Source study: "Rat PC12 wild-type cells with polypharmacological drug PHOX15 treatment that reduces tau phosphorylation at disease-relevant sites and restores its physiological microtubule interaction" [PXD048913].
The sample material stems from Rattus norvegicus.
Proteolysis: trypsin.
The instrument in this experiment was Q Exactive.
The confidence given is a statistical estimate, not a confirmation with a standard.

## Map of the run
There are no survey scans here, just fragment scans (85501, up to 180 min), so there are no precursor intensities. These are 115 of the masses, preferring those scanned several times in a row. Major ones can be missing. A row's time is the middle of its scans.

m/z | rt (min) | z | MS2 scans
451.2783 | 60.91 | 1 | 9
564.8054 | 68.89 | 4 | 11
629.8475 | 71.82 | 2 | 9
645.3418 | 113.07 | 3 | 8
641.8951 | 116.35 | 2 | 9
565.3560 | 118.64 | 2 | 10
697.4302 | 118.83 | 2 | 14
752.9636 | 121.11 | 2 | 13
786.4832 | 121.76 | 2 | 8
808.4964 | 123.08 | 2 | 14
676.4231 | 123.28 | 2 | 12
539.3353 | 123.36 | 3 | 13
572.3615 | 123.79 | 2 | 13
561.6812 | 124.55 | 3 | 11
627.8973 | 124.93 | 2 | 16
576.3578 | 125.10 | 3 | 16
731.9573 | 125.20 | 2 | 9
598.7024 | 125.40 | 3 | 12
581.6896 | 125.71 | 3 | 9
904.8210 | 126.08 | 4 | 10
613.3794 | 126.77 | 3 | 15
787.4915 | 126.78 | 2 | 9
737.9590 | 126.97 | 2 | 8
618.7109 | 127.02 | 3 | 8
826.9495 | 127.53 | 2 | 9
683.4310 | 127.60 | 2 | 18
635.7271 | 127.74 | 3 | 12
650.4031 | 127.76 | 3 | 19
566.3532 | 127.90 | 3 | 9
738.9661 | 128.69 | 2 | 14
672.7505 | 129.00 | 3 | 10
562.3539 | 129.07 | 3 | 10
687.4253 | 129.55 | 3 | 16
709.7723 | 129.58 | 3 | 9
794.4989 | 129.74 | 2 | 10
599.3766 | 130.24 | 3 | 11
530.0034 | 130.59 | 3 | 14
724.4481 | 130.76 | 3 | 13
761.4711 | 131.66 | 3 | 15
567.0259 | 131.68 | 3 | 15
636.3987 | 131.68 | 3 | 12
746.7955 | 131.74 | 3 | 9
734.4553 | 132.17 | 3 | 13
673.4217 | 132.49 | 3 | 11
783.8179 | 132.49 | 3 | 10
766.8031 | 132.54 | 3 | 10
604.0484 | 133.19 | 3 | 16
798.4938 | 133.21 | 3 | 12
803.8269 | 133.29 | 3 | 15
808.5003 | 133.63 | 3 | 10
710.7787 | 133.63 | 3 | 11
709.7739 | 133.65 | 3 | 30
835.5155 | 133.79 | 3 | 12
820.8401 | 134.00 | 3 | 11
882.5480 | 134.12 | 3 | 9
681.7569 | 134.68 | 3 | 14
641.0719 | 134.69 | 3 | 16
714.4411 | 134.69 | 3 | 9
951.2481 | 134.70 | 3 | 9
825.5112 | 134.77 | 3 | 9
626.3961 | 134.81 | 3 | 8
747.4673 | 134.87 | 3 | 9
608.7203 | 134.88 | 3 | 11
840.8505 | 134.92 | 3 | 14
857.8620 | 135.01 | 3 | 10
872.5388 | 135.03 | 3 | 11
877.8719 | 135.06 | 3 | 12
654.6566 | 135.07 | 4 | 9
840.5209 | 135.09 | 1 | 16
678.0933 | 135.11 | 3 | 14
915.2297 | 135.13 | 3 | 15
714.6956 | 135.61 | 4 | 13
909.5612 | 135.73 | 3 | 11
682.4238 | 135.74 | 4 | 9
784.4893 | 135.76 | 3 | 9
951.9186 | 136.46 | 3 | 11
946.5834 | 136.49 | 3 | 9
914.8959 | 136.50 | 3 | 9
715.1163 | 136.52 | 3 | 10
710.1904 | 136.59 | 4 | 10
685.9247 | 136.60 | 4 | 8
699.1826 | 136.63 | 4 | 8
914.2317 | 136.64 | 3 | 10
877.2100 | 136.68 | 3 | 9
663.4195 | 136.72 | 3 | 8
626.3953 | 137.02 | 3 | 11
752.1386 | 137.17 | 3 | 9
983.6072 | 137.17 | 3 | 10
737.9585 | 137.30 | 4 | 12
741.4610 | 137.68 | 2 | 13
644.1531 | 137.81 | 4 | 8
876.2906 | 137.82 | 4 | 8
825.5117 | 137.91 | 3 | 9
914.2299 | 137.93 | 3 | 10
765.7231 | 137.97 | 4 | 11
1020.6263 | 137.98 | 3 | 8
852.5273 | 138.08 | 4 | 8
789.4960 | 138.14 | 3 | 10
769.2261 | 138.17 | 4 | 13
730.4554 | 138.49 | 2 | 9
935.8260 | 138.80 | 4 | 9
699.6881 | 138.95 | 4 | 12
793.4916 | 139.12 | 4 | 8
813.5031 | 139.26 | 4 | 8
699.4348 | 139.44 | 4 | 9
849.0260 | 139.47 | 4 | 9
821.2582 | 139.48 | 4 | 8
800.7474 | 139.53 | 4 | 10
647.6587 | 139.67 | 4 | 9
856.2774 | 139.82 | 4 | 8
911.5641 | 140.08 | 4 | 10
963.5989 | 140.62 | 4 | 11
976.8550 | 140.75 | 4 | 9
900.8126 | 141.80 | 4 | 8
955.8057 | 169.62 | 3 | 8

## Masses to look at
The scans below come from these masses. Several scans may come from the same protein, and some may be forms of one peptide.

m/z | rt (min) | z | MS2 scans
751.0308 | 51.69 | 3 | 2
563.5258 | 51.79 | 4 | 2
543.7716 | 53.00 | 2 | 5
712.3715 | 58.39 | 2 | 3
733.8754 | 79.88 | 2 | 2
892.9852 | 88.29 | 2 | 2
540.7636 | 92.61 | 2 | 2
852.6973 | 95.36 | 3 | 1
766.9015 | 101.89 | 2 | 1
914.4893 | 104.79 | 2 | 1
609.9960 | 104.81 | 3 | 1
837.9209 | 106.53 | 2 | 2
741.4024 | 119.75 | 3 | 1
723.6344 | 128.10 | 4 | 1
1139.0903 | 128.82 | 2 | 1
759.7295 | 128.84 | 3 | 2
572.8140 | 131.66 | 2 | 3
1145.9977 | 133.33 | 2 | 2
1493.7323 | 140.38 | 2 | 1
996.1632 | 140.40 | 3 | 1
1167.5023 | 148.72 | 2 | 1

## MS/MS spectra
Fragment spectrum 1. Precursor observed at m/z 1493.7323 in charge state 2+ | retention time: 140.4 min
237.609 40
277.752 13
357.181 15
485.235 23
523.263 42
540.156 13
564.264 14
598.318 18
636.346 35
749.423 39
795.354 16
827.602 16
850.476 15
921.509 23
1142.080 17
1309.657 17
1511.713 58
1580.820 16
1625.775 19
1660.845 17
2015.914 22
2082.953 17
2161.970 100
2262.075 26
Annotated peaks: 1511.713: y13, 523.263: y4, 749.423: y6, 636.346: y5, 921.509: y8, 485.235: b4, 598.318: b5, 1309.657: y11, 850.476: y7
Peptide call: IQENIQVFDFQLSDQEMATILSFNR (fairly high)

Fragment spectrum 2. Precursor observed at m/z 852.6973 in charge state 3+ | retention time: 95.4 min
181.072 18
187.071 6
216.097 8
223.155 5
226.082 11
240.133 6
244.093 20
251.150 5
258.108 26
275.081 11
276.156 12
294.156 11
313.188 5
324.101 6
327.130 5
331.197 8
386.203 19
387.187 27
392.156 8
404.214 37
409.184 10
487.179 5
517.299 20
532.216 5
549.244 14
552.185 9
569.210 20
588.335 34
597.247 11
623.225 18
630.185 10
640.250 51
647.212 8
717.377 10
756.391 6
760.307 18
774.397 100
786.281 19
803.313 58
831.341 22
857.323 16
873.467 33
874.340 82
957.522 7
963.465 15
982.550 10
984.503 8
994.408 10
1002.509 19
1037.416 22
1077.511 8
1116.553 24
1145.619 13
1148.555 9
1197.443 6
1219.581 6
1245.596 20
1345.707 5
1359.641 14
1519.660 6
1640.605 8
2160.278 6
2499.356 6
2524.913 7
Annotated peaks: 774.397: y7, 803.313: b6, 640.250: b5, 404.214: y3, 588.335: y5, 873.467: y8, 387.187: y3-NH3, 258.108: internal QE, 1116.553: y10, 1037.416: b8, 517.299: y4, 244.093: internal NE, 1245.596: y11, 569.210: b4, 1002.509: y9, 386.203: y3-H2O, 181.072: b1, 1359.641: y12, 276.156: y2, 226.082: internal NE-H2O, 294.156: b2, 275.081: internal C(+57.02)N, 717.377: y6, 409.184: b3, 984.503: y9-H2O, 216.097: internal NE-CO, 324.101: internal YC(+57.02), 1197.443: b9, 1519.660: y13, 756.391: y7-H2O, 187.071: internal GE, 487.179: internal NENE, 313.188: internal AIQ
Peptide call: (+43.01)-HIDC(+57.02)AYAYC(+57.02)NENEVGEAIQEK (fairly high)

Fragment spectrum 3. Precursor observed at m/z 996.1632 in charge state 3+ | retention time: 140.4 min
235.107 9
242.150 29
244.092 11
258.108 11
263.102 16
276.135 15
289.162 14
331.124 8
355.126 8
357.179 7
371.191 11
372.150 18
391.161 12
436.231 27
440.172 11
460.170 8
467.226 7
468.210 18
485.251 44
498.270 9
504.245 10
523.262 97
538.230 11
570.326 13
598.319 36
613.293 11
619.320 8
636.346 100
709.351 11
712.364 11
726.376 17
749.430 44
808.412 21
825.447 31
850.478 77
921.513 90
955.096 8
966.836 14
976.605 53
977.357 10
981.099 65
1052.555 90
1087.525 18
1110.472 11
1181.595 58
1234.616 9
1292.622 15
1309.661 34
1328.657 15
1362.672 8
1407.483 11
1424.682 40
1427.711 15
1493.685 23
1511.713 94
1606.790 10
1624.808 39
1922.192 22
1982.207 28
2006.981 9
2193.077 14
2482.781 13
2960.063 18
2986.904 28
Same neutral mass as scan 1, in a different charge state and at about the same time. The peaks in common include that scan's b5, y4, y5, y6, y7, y8, y11 and y13.
Annotated peaks: 636.346: y5, 523.262: y4, 1511.713: y13, 1052.555: y9, 921.513: y8, 850.478: y7, 1181.595: y10, 749.430: y6, 1424.682: y12, 1624.808: y14, 598.319: b5, 1309.661: y11, 825.447: b7, 242.150: b2, 436.231: y3, 808.412: b7-NH3, 468.210: b4-NH3, 372.150: internal QEN, 726.376: b6, 263.102: internal FD, 1292.622: y11-NH3, 276.135: internal FQ, 289.162: y2, 570.326: a5, 391.161: internal DFQ, 258.108: internal QE, 244.092: internal EN, 709.351: b6-NH3, 538.230: internal FDFQ, 371.191: b3, 1606.790: y14-H2O, 504.245: internal DFQL, 235.107: internal SF, 1234.616: b10, 460.170: internal SDQE, 1362.672: b11, 619.320: y5-NH3, 331.124: internal SDQ, 467.226: b4-H2O, 357.179: internal ENI
Peptide call: IQENIQVFDFQLSDQEMATILSFNR (high)

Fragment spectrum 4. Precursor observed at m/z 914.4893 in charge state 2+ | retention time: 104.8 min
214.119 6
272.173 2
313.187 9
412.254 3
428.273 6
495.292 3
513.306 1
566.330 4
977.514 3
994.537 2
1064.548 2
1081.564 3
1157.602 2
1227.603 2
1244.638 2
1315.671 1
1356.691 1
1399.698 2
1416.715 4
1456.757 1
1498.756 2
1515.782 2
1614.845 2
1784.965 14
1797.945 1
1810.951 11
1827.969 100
Annotated peaks: 1827.969: precursor, 313.187: b3, 428.273: y3, 214.119: b2, 1416.715: y13, 566.330: b6-H2O, 1081.564: y10, 412.254: b4, 495.292: b5-H2O, 977.514: y9-NH3, 1399.698: y13-NH3, 994.537: y9, 1515.782: y14, 272.173: y2, 1244.638: y11, 1064.548: y10-NH3, 1614.845: y15, 1227.603: y11-NH3, 1498.756: y14-NH3, 1315.671: y12, 513.306: b5
Peptide call: (+43.01)-GIVVTAYSPLGSPDRPR (fairly high)

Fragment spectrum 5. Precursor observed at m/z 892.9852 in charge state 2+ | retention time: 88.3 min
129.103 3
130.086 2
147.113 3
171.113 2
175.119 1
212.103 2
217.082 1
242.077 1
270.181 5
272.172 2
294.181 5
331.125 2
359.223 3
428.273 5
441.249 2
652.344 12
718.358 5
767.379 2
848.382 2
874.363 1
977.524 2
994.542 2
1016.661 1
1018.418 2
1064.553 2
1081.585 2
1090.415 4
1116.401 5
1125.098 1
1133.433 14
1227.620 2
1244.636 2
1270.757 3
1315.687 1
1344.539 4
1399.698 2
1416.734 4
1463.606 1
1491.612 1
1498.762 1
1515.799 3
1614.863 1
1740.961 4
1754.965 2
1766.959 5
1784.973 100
Against scan 4, this peptide measures about 43.01 Da lighter. The peaks in common include scan 4's y3, y9, y10, y11, y12, y13, y14 and y15. Shifted by that mass: that scan's b2 to 171.113, b3 to 270.181.
Annotated peaks: 1784.973: precursor, 428.273: y3, 270.181: b3, 1416.734: y13, 1515.799: y14, 994.542: y9, 1227.620: y11-NH3, 1081.585: y10, 171.113: b2, 1399.698: y13-NH3, 272.172: y2, 1244.636: y11, 977.524: y9-NH3, 1064.553: y10-NH3, 767.379: y7-NH3, 1614.863: y15, 1498.762: y14-NH3, 175.119: y1, 1315.687: y12
Peptide call: GIVVTAYSPLGSPDRPR (high)

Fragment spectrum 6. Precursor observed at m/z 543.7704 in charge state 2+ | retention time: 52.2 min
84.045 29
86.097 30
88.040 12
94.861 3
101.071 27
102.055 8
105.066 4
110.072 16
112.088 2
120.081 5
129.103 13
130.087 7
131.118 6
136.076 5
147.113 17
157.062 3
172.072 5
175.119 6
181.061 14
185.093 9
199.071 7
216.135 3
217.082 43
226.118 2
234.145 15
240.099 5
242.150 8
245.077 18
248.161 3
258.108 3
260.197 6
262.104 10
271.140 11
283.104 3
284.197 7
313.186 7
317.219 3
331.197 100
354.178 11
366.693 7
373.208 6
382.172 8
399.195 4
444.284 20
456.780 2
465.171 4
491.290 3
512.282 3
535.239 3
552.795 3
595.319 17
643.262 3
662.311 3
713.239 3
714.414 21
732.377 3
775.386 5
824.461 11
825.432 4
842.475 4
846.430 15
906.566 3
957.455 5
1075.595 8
Annotated peaks: 331.197: y3, 217.082: a2, 86.097: immonium L/I, 84.045: immonium E-H2O, 101.071: immonium Q, 714.414: y7, 444.284: y4, 245.077: b2, 147.113: y1, 234.145: y2, 129.103: y1-H2O, 88.040: a1, 824.461: y8-H2O, 271.140: internal GNV, 185.093: internal PS, 102.055: immonium E, 313.186: y3-H2O, 130.087: y1-NH3, 240.099: internal EQ-H2O, 172.072: internal GN, 842.475: y8, 643.262: b6, 216.135: y2-H2O, 258.108: internal EQ
Peptide call: DEQGNVLPSK (fairly high)

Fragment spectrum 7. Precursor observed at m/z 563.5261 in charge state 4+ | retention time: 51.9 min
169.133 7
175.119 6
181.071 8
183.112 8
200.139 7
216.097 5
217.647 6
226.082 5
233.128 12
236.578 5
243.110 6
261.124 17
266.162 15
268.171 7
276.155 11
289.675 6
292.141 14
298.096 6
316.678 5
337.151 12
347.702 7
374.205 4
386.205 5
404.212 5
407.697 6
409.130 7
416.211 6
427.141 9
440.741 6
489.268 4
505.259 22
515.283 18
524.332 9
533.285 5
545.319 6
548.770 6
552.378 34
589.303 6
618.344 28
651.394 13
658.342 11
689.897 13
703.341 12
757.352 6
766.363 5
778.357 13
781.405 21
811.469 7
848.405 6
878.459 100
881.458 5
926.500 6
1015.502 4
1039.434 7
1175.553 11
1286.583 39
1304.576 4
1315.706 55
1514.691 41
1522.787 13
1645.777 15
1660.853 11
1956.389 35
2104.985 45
Annotated peaks: 878.459: y7, 2104.985: b17, 1514.691: y12-NH3, 1286.583: y10-H2O, 618.344: y5, 505.259: y4, 781.405: y6, 261.124: internal PY, 1645.777: y13, 292.141: b2-NH3, 703.341: b6-NH3, 233.128: internal PY-CO, 276.155: y2, 1175.553: y9, 427.141: internal EC(+57.02)H, 181.071: b1, 409.130: internal EC(+57.02)H-H2O, 589.303: b5-NH3, 298.096: internal C(+57.02)H, 416.211: b7-NH3++, 757.352: y12-H2O++, 243.110: internal NQ, 216.097: internal TN, 766.363: y12++, 386.205: y3-H2O, 404.212: y3, 1304.576: y10, 374.205: internal PYL
Peptide call: (+43.01)-HKPVTNQVEC(+57.02)HPYLTQEK (medium)

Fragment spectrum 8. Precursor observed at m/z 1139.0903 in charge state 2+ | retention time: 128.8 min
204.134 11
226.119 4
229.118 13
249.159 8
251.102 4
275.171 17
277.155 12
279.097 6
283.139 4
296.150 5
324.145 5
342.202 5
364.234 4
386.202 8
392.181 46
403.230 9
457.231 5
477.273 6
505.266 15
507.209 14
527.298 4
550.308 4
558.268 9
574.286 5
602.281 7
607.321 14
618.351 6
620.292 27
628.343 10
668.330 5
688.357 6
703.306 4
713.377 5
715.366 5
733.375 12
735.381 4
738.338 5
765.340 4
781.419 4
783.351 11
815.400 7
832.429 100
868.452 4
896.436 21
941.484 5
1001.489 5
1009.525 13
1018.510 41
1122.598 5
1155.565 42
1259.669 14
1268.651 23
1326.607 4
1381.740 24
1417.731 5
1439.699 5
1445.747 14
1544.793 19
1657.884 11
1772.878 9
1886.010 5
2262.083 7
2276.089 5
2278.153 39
Annotated peaks: 832.429: y8, 392.181: b3, 1155.565: y10, 1018.510: y9, 620.292: b5, 1381.740: y12, 1268.651: y11, 896.436: b7, 1544.793: y13, 275.171: y3, 505.266: b4, 1259.669: b10, 607.321: y6, 507.209: internal DYLD, 1445.747: b11, 229.118: b2, 1009.525: b8, 277.155: internal YL, 733.375: b6, 204.134: y2, 1657.884: y14, 403.230: y4, 558.268: internal PQGFQ, 249.159: internal YL-CO, 386.202: y4-NH3, 815.400: y8-NH3, 602.281: b5-H2O, 279.097: internal DY, 477.273: a4, 1001.489: y9-NH3, 1122.598: b9, 342.202: internal LDL, 1886.010: y16, 324.145: internal HW, 715.366: b6-H2O, 296.150: internal HW-CO, 283.139: internal PQG, 226.119: internal PQ, 527.298: internal YLIH, 735.381: y7, 364.234: internal LIH, 251.102: internal DY-CO
Peptide call: LDYLDLYLIHWPQGFQAGK (high)

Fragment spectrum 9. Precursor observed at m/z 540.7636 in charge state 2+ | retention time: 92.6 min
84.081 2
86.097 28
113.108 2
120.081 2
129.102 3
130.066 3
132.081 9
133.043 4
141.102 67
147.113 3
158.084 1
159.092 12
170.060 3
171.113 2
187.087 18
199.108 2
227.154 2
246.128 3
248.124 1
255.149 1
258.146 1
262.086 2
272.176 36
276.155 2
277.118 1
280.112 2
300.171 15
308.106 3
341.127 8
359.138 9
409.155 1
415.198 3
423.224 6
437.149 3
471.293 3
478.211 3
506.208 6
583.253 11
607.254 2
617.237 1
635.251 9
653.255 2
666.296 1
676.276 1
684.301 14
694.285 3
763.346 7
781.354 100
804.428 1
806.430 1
Annotated peaks: 781.354: y6, 272.176: a2, 86.097: immonium L/I, 300.171: b2, 684.301: y5, 159.092: immonium W, 583.253: y4, 359.138: internal PTC(+57.02), 635.251: internal PTC(+57.02)FE, 341.127: internal PTC(+57.02)-H2O, 763.346: y6-H2O, 506.208: internal PTC(+57.02)F, 423.224: y3, 133.043: immonium C(cam), 437.149: internal C(+57.02)FE, 147.113: y1, 308.106: internal C(+57.02)F, 129.102: y1-H2O, 84.081: immonium K-NH3, 280.112: internal C(+57.02)F-CO, 276.155: y2, 199.108: internal PT, 171.113: internal PT-CO, 262.086: internal TC(+57.02), 120.081: immonium F, 277.118: internal FE, 258.146: y2-H2O, 409.155: internal TC(+57.02)F, 666.296: y5-H2O
Peptide call: LWPTC(+57.02)FEK (high)

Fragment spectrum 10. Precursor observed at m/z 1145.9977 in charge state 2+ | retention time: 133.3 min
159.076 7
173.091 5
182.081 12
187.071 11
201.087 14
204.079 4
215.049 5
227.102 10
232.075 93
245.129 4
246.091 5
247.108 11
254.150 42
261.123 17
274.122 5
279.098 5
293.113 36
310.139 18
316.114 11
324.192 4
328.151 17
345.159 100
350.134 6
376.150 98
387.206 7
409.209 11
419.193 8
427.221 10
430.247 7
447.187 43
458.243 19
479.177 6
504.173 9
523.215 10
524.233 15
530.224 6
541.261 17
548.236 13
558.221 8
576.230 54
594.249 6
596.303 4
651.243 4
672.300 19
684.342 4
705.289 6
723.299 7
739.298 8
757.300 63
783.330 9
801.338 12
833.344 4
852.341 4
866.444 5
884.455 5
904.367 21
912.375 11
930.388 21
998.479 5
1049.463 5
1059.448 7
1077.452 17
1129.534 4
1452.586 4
Annotated peaks: 345.159: b3, 376.150: internal PYD, 232.075: b2, 757.300: y6, 576.230: internal PYDAE, 447.187: internal PYDA, 293.113: y2-H2O, 904.367: y7, 672.300: internal PETVNM, 458.243: b4, 310.139: internal PET-H2O, 328.151: internal PET, 541.261: internal PETVN, 182.081: y1, 316.114: internal DAE, 427.221: internal PETV, 523.215: internal FPYD, 504.173: internal NMEE, 739.298: y6-H2O, 387.206: internal C(+57.02)LL, 430.247: a4, 350.134: internal YDA, 479.177: y4-H2O, 866.444: b8-H2O, 884.455: b8, 204.079: a2, 684.342: b6, 1129.534: b10
Peptide call: AC(+57.02)LLPETVNMEEFPYDAEY (high)

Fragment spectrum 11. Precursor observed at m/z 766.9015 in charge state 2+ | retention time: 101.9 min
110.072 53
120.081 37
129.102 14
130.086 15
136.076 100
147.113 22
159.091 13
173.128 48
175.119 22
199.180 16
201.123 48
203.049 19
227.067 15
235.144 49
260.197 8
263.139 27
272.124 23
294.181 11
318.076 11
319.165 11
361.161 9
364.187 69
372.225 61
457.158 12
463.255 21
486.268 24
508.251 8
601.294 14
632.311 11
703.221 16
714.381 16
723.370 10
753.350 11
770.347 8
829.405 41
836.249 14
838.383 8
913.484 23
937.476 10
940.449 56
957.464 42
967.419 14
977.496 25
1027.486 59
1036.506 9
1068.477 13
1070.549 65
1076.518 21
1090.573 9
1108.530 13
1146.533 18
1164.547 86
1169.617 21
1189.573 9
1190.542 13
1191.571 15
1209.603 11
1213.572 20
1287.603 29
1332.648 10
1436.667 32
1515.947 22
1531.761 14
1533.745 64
Annotated peaks: 136.076: immonium Y, 364.187: b3, 1070.549: y10, 372.225: y4, 235.144: internal YV-CO, 201.123: b2, 173.128: a2, 957.464: y9, 829.405: y8, 263.139: internal YV, 486.268: y5, 147.113: y1, 1169.617: y11, 463.255: b4, 714.381: y7, 130.086: y1-NH3, 601.294: y6, 129.102: y1-H2O
Peptide call: SIYVLQDLDNPGAK (high)

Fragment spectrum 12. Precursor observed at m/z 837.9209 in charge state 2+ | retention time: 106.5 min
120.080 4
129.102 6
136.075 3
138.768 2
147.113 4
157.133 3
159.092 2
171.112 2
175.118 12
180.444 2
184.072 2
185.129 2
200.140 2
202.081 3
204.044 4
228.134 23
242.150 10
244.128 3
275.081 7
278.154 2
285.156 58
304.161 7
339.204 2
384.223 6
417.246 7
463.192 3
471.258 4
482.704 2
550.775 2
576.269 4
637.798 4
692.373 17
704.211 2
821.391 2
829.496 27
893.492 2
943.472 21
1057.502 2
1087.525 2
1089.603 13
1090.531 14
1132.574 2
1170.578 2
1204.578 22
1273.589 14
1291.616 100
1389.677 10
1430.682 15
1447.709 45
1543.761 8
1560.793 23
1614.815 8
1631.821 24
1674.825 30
Annotated peaks: 1291.616: y10, 285.156: b3, 1447.709: y12, 1674.825: precursor, 228.134: b2, 1560.793: y13, 1204.578: y9, 943.472: y7, 692.373: y5, 1430.682: y12-NH3, 1090.531: y8, 1273.589: y10-H2O, 175.118: y1, 242.150: internal QI, 1543.761: y13-NH3, 417.246: y3, 304.161: y2, 384.223: b4, 637.798: y10-NH3++, 120.080: immonium F, 471.258: b5, 202.081: internal SN, 463.192: internal SNFN, 244.128: internal GVS, 184.072: internal SN-H2O, 171.112: internal LG, 200.140: a2
Peptide call: (+43.01)-ALGVSNFNHFQIER (fairly high)

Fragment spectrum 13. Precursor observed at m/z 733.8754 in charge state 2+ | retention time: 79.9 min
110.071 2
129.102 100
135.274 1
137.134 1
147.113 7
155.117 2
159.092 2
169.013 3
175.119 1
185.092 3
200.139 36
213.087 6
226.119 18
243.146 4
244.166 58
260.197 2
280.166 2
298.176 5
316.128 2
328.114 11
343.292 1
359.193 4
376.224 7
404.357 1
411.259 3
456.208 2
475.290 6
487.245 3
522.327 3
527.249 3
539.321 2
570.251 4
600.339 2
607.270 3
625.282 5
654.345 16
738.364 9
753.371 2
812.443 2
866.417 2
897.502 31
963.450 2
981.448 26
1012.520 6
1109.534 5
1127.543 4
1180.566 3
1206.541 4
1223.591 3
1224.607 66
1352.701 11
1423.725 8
Annotated peaks: 129.102: y1-H2O, 1224.607: y11, 244.166: y2, 897.502: y8, 226.119: b2-NH3, 654.345: internal PSLLQD, 328.114: internal PDD, 1352.701: y12, 147.113: y1, 213.087: internal PD, 1012.520: y9, 298.176: internal PSL, 625.282: internal PDDPSL, 1109.534: y10-H2O, 570.251: b5, 359.193: y3, 243.146: b2, 1127.543: y10, 1206.541: b11-NH3, 487.245: y4, 411.259: internal PSLL, 1223.591: b11, 185.092: internal PS, 539.321: internal PSLLQ, 600.339: y5, 456.208: internal KPDD, 280.166: internal PSL-H2O
Peptide call: (+43.01)-AKPDDPSLLQDPK (fairly high)

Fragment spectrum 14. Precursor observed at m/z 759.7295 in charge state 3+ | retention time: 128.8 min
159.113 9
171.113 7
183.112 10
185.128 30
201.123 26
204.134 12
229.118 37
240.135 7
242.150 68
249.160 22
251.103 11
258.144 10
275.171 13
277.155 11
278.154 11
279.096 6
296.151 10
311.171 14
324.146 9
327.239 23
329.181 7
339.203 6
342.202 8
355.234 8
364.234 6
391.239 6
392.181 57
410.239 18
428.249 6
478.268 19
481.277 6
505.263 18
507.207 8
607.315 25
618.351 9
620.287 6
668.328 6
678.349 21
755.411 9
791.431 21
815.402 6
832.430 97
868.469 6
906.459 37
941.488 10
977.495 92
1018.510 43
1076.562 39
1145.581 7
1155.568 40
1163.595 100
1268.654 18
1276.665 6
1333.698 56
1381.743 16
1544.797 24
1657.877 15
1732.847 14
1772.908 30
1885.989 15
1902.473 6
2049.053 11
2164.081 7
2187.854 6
The same neutral mass as scan 8, in a different charge state and at about the same time. Recurring here: scan 8's y8, y9, y10, y11, y12, y13, y14 and y16.
Annotated peaks: 832.430: y8, 392.181: b3, 1018.510: y9, 1155.568: y10, 229.118: b2, 1772.908: y15, 201.123: a2, 607.315: y6, 1544.797: y13, 249.160: internal YL-CO, 505.263: b4, 1268.654: y11, 1381.743: y12, 1657.877: y14, 1885.989: y16, 275.171: y3, 204.134: y2, 277.155: internal YL, 2049.053: y17, 251.103: internal DY-CO, 296.151: internal HW-CO, 258.144: y3-NH3, 324.146: internal HW, 507.207: internal DYLD, 342.202: internal LDL, 2164.081: y18, 620.287: b5, 815.402: y8-NH3, 279.096: internal DY, 364.234: internal LIH
Peptide call: LDYLDLYLIHWPQGFQAGK (high)

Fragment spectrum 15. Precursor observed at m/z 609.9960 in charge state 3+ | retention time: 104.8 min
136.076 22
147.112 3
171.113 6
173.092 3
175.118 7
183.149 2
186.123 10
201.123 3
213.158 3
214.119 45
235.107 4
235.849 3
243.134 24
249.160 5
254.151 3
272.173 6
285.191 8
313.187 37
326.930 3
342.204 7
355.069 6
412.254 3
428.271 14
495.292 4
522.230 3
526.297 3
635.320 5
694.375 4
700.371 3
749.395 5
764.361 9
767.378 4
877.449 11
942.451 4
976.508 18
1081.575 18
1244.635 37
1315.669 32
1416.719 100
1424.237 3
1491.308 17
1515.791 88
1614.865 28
The same neutral mass as scan 4, at another charge and at about the same time. Shared peaks include scan 4's y2, y3, y10, y11, y12, y13, y14 and y15.
Annotated peaks: 1416.719: y13, 1515.791: y14, 214.119: b2, 1244.635: y11, 313.187: b3, 1315.669: y12, 1614.865: y15, 136.076: immonium Y, 1081.575: y10, 428.271: y3, 186.123: a2, 285.191: a3, 175.118: y1, 171.113: internal LG, 272.173: y2, 749.395: y14-H2O++, 495.292: b5-H2O, 767.378: y7-NH3, 235.107: internal AY, 412.254: b4, 213.158: internal IV, 173.092: internal TA, 201.123: internal VT
Peptide call: (+43.01)-GIVVTAYSPLGSPDRPR (fairly high)

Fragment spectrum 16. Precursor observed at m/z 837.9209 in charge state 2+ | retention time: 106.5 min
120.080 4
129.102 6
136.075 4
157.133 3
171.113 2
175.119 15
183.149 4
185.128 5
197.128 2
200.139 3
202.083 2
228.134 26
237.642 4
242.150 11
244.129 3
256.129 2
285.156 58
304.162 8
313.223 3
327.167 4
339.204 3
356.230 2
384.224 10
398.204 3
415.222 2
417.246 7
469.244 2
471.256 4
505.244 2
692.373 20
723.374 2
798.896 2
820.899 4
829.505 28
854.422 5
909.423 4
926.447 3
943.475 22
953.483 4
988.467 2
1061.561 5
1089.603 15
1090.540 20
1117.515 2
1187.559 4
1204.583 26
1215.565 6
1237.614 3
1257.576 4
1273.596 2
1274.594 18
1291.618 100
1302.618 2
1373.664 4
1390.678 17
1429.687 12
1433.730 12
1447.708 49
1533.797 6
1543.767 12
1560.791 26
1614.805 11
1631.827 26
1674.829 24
Same precursor as scan 12 and at about the same time. Recurring here: scan 12's y3, y5, y7, y8, y9, y10, y12 and y13.
Annotated peaks: 1291.618: y10, 285.156: b3, 1447.708: y12, 1560.791: y13, 1204.583: y9, 228.134: b2, 1674.829: precursor, 943.475: y7, 692.373: y5, 1090.540: y8, 1274.594: y10-NH3, 1390.678: y11, 175.119: y1, 1429.687: y12-H2O, 1543.767: y13-NH3, 242.150: internal QI, 384.224: b4, 304.162: y2, 417.246: y3, 1187.559: y9-NH3, 471.256: b5, 1373.664: y11-NH3, 120.080: immonium F, 244.129: internal GVS, 926.447: y7-NH3, 200.139: a2, 202.083: internal SN, 171.113: internal LG, 1273.596: y10-H2O, 356.230: a4
Peptide call: (+43.01)-ALGVSNFNHFQIER (fairly high)

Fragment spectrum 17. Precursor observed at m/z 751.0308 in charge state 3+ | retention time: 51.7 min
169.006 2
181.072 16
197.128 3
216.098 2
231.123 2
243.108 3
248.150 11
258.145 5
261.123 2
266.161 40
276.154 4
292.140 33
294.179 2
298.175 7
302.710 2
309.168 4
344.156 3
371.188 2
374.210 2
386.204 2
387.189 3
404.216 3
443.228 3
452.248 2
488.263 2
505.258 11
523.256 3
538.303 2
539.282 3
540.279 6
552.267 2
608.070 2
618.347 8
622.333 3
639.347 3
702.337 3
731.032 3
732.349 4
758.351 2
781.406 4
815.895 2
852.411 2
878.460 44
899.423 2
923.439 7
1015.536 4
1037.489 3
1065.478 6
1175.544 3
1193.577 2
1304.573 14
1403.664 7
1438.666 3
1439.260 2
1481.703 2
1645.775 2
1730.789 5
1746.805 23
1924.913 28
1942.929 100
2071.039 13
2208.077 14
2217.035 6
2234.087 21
Annotated peaks: 1942.929: y16, 878.460: y7, 292.140: b2-NH3, 1924.913: y16-H2O, 1746.805: b14, 181.072: b1, 1304.573: y10, 2071.039: y17, 505.258: y4, 618.347: y5, 298.175: internal PVT, 923.439: y15++, 1403.664: y11, 540.279: internal PVTNQ, 258.145: y2-H2O, 276.154: y2, 1015.536: y8, 781.406: y6, 309.168: b2, 443.228: internal VTNQ, 197.128: internal PV, 1175.544: y9, 344.156: internal TNQ, 702.337: y11++, 387.189: y3-NH3, 404.216: y3, 639.347: internal PVTNQV, 243.108: internal NQ, 374.210: internal PYL, 1645.775: y13, 386.204: y3-H2O, 261.123: internal PY, 488.263: b4-NH3, 216.098: internal TN
Peptide call: (+43.01)-HKPVTNQVEC(+57.02)HPYLTQEK (fairly high)

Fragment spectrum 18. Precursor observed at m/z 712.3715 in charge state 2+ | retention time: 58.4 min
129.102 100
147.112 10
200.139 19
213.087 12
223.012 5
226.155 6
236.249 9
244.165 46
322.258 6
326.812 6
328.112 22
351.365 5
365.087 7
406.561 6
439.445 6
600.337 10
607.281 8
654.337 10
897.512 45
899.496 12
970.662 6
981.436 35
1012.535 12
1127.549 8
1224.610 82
Relative to scan 13, this peptide measures about 43.01 Da lighter. Recurring here: that scan's y1, y2, y5, y8, y9, y10 and y11. Shifted by that mass: scan 13's b2 to 200.139.
Annotated peaks: 129.102: y1-H2O, 1224.610: y11, 244.165: y2, 897.512: y8, 328.112: internal PDD, 200.139: b2, 1012.535: y9, 213.087: internal PD, 600.337: y5, 147.112: y1, 607.281: b6-NH3, 1127.549: y10, 226.155: y2-H2O
Peptide call: AKPDDPSLLQDPK (high)

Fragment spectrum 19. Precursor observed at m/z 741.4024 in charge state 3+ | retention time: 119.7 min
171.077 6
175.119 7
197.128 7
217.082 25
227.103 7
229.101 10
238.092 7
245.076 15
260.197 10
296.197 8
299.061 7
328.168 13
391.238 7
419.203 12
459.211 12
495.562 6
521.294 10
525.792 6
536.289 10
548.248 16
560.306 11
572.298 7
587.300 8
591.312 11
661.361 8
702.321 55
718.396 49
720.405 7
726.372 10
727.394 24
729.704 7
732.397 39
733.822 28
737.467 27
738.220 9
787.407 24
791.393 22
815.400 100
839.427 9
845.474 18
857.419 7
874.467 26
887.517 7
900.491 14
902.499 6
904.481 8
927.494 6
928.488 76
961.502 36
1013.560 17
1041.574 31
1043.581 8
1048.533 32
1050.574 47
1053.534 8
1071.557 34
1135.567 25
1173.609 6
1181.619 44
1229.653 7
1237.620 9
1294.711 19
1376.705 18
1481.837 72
Annotated peaks: 815.400: b7, 928.488: b8, 702.321: b6, 718.396: y6, 1050.574: y9, 1181.619: y10, 1041.574: b9, 217.082: internal DE-CO, 787.407: a7, 1294.711: y11, 1376.705: b12, 548.248: b4, 245.076: internal DE, 900.491: a8, 328.168: internal PMV, 459.211: internal PMVM, 419.203: b3, 591.312: y10++, 229.101: internal PM, 260.197: y2, 521.294: b9++, 227.103: internal EP, 1229.653: b11, 391.238: y3, 525.792: y9++, 902.499: y16++
Peptide call: RFDEPGLILMGFKPMVMLK (high)

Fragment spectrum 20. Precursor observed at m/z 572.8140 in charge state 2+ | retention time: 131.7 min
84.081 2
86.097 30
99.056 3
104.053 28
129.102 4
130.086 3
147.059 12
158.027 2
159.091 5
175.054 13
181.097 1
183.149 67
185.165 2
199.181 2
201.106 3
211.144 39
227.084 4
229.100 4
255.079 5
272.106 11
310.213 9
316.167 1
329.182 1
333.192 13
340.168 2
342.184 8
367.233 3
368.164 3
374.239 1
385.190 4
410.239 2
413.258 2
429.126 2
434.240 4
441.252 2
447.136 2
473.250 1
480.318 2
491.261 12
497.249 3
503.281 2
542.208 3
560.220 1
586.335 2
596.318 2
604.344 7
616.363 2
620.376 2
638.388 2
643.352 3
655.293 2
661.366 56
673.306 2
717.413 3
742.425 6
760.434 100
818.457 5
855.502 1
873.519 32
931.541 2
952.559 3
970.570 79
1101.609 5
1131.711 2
Annotated peaks: 760.434: y7, 970.570: y9, 183.149: internal PI-CO, 661.366: y6, 211.144: internal PI, 873.519: y8, 86.097: immonium L/I, 104.053: immonium M, 175.054: b1, 333.192: y2, 491.261: y4, 147.059: a1, 272.106: b2, 310.213: internal PIV, 604.344: y5, 742.425: y7-H2O, 159.091: immonium W, 434.240: y3, 129.102: y1-H2O, 385.190: b3, 643.352: y6-H2O, 367.233: internal PIVG, 130.086: y1-NH3, 952.559: y9-H2O, 586.335: y5-H2O, 84.081: immonium K-NH3, 480.318: internal PIVGL, 329.182: internal GLGT, 473.250: y4-H2O, 855.502: y8-H2O, 316.167: y2-NH3
Peptide call: (+43.01)-MPIVGLGTWK (low) or (+43.01)-MPLVGLGTWK (very low)
Mass alone cannot separate the I and L versions.

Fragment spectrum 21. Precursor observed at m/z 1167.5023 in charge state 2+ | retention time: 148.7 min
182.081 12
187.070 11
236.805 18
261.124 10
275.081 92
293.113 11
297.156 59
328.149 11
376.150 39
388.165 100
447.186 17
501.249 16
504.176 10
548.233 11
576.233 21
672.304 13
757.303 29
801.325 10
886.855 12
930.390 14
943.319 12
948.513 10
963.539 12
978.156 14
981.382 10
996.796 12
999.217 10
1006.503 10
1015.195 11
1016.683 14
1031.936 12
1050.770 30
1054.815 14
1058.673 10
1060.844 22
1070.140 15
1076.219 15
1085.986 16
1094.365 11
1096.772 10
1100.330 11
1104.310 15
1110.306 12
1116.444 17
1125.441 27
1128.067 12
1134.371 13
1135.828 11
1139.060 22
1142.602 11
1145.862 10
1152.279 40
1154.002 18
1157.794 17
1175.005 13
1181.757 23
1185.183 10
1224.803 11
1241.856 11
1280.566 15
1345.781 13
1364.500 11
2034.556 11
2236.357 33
Annotated peaks: 388.165: b3, 275.081: b2, 376.150: internal PYD, 757.303: y6, 576.233: internal PYDAE, 447.186: internal PYDA, 501.249: b4, 672.304: internal PETVNM, 182.081: y1, 293.113: y2-H2O, 328.149: internal PET, 504.176: internal NMEE
Peptide call: (+43.01)-AC(+57.02)LLPETVNMEEFPYDAEY (low)

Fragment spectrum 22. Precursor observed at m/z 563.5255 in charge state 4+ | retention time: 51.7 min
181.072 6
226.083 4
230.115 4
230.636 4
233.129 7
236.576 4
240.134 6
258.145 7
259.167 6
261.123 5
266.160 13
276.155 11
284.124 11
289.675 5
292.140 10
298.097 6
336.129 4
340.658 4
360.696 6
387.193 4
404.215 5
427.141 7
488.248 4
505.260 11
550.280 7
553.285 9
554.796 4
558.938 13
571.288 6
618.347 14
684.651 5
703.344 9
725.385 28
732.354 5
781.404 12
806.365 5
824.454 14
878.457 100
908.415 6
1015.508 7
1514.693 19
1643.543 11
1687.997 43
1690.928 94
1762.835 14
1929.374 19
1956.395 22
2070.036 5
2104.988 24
The same neutral mass as scan 17, in a different charge state and at about the same time. Recurring here: that scan's b1, y2, y3, y4, y5, y6 and y7.
Annotated peaks: 878.457: y7, 2104.988: b17, 1514.693: y12-NH3, 618.347: y5, 781.404: y6, 276.155: y2, 505.260: y4, 292.140: b2-NH3, 703.344: b6-NH3, 427.141: internal EC(+57.02)H, 258.145: y2-H2O, 1015.508: y8, 181.072: b1, 360.696: b6++, 404.215: y3, 732.354: internal PYLTQE, 387.193: y3-NH3
Peptide call: (+43.01)-HKPVTNQVEC(+57.02)HPYLTQEK (medium)

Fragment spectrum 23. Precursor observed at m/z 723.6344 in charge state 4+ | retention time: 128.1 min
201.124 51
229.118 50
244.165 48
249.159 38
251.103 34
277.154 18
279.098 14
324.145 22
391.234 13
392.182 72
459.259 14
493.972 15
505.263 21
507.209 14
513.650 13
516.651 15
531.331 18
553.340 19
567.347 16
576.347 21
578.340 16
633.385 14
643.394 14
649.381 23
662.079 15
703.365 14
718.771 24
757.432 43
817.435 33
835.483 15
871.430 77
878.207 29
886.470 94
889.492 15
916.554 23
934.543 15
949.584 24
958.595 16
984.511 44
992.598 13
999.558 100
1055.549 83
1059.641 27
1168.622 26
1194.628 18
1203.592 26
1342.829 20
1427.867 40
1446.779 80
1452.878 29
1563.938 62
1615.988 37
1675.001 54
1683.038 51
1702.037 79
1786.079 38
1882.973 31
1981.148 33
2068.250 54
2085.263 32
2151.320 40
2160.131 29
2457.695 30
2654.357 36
Relative to scan 14, this peptide measures about 614.34 Da heavier. Recurring here: scan 14's b2, b3 and b4. Moved by the same mass: that scan's y8 to 1446.779 (y13 here), y11 to 1882.973 (y16 here).
Annotated peaks: 999.558: y9-H2O, 1446.779: y13, 392.182: b3, 201.124: a2, 229.118: b2, 244.165: y2, 1882.973: y16, 505.263: b4, 507.209: internal DYLD, 391.234: y3
Peptide call: LDYLDLYLIHWPQGFQAGKELFPK (fairly high)

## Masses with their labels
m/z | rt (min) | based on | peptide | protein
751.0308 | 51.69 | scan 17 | (+43.01)-HKPVTNQVEC(+57.02)HPYLTQEK | Akr1b10
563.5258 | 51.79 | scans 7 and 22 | (+43.01)-HKPVTNQVEC(+57.02)HPYLTQEK (uncertain) | Akr1b10, if the peptide is right
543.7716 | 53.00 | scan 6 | DEQGNVLPSK | Akr1b10
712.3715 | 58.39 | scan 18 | AKPDDPSLLQDPK | Akr1b10
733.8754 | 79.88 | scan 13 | (+43.01)-AKPDDPSLLQDPK | Akr1b10
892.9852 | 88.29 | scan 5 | GIVVTAYSPLGSPDRPR | Akr1b10
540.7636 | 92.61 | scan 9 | LWPTC(+57.02)FEK | Akr1b10
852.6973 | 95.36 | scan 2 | (+43.01)-HIDC(+57.02)AYAYC(+57.02)NENEVGEAIQEK | Akr1b10
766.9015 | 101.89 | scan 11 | SIYVLQDLDNPGAK | G22p1
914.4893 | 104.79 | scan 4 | (+43.01)-GIVVTAYSPLGSPDRPR | Akr1b10
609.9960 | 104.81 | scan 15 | (+43.01)-GIVVTAYSPLGSPDRPR | Akr1b10
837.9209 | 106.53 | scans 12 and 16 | (+43.01)-ALGVSNFNHFQIER | Akr1b10
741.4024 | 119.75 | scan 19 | RFDEPGLILMGFKPMVMLK | G22p1
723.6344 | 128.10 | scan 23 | LDYLDLYLIHWPQGFQAGKELFPK | Akr1b10
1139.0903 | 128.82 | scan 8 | LDYLDLYLIHWPQGFQAGK | Akr1b10
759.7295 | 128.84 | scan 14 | LDYLDLYLIHWPQGFQAGK | Akr1b10
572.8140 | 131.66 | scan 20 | (+43.01)-MPIVGLGTWK (I or L uncertain) | Akr1b10
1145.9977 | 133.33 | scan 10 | AC(+57.02)LLPETVNMEEFPYDAEY | Akr1b10
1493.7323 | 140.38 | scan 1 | IQENIQVFDFQLSDQEMATILSFNR | Akr1b10
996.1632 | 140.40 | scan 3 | IQENIQVFDFQLSDQEMATILSFNR | Akr1b10
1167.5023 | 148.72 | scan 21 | (+43.01)-AC(+57.02)LLPETVNMEEFPYDAEY (only a guess) | Akr1b10, if the peptide is right

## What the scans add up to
- Scans 1, 2, 3, 4, 5, 6, 8, 9, 10, 12, 13, 14, 15, 16, 17, 18, 20 and 23: 12 peptides of Aldo-keto reductase family 1 member B10 (Akr1b10, G3V786). These scans cover residues 39-48, 68-88, 105-112, 128-161, 182-195, 204-221, 230-259, 296-320 and 324-342 of its 342 residues. Scans 7, 21 and 22 may belong here too.
- Scans 11 and 19: 2 peptides of X-ray repair cross-complementing protein 6 (G22p1, Q8VIB1). These scans cover residues 99-112 and 337-355 of its 609 residues.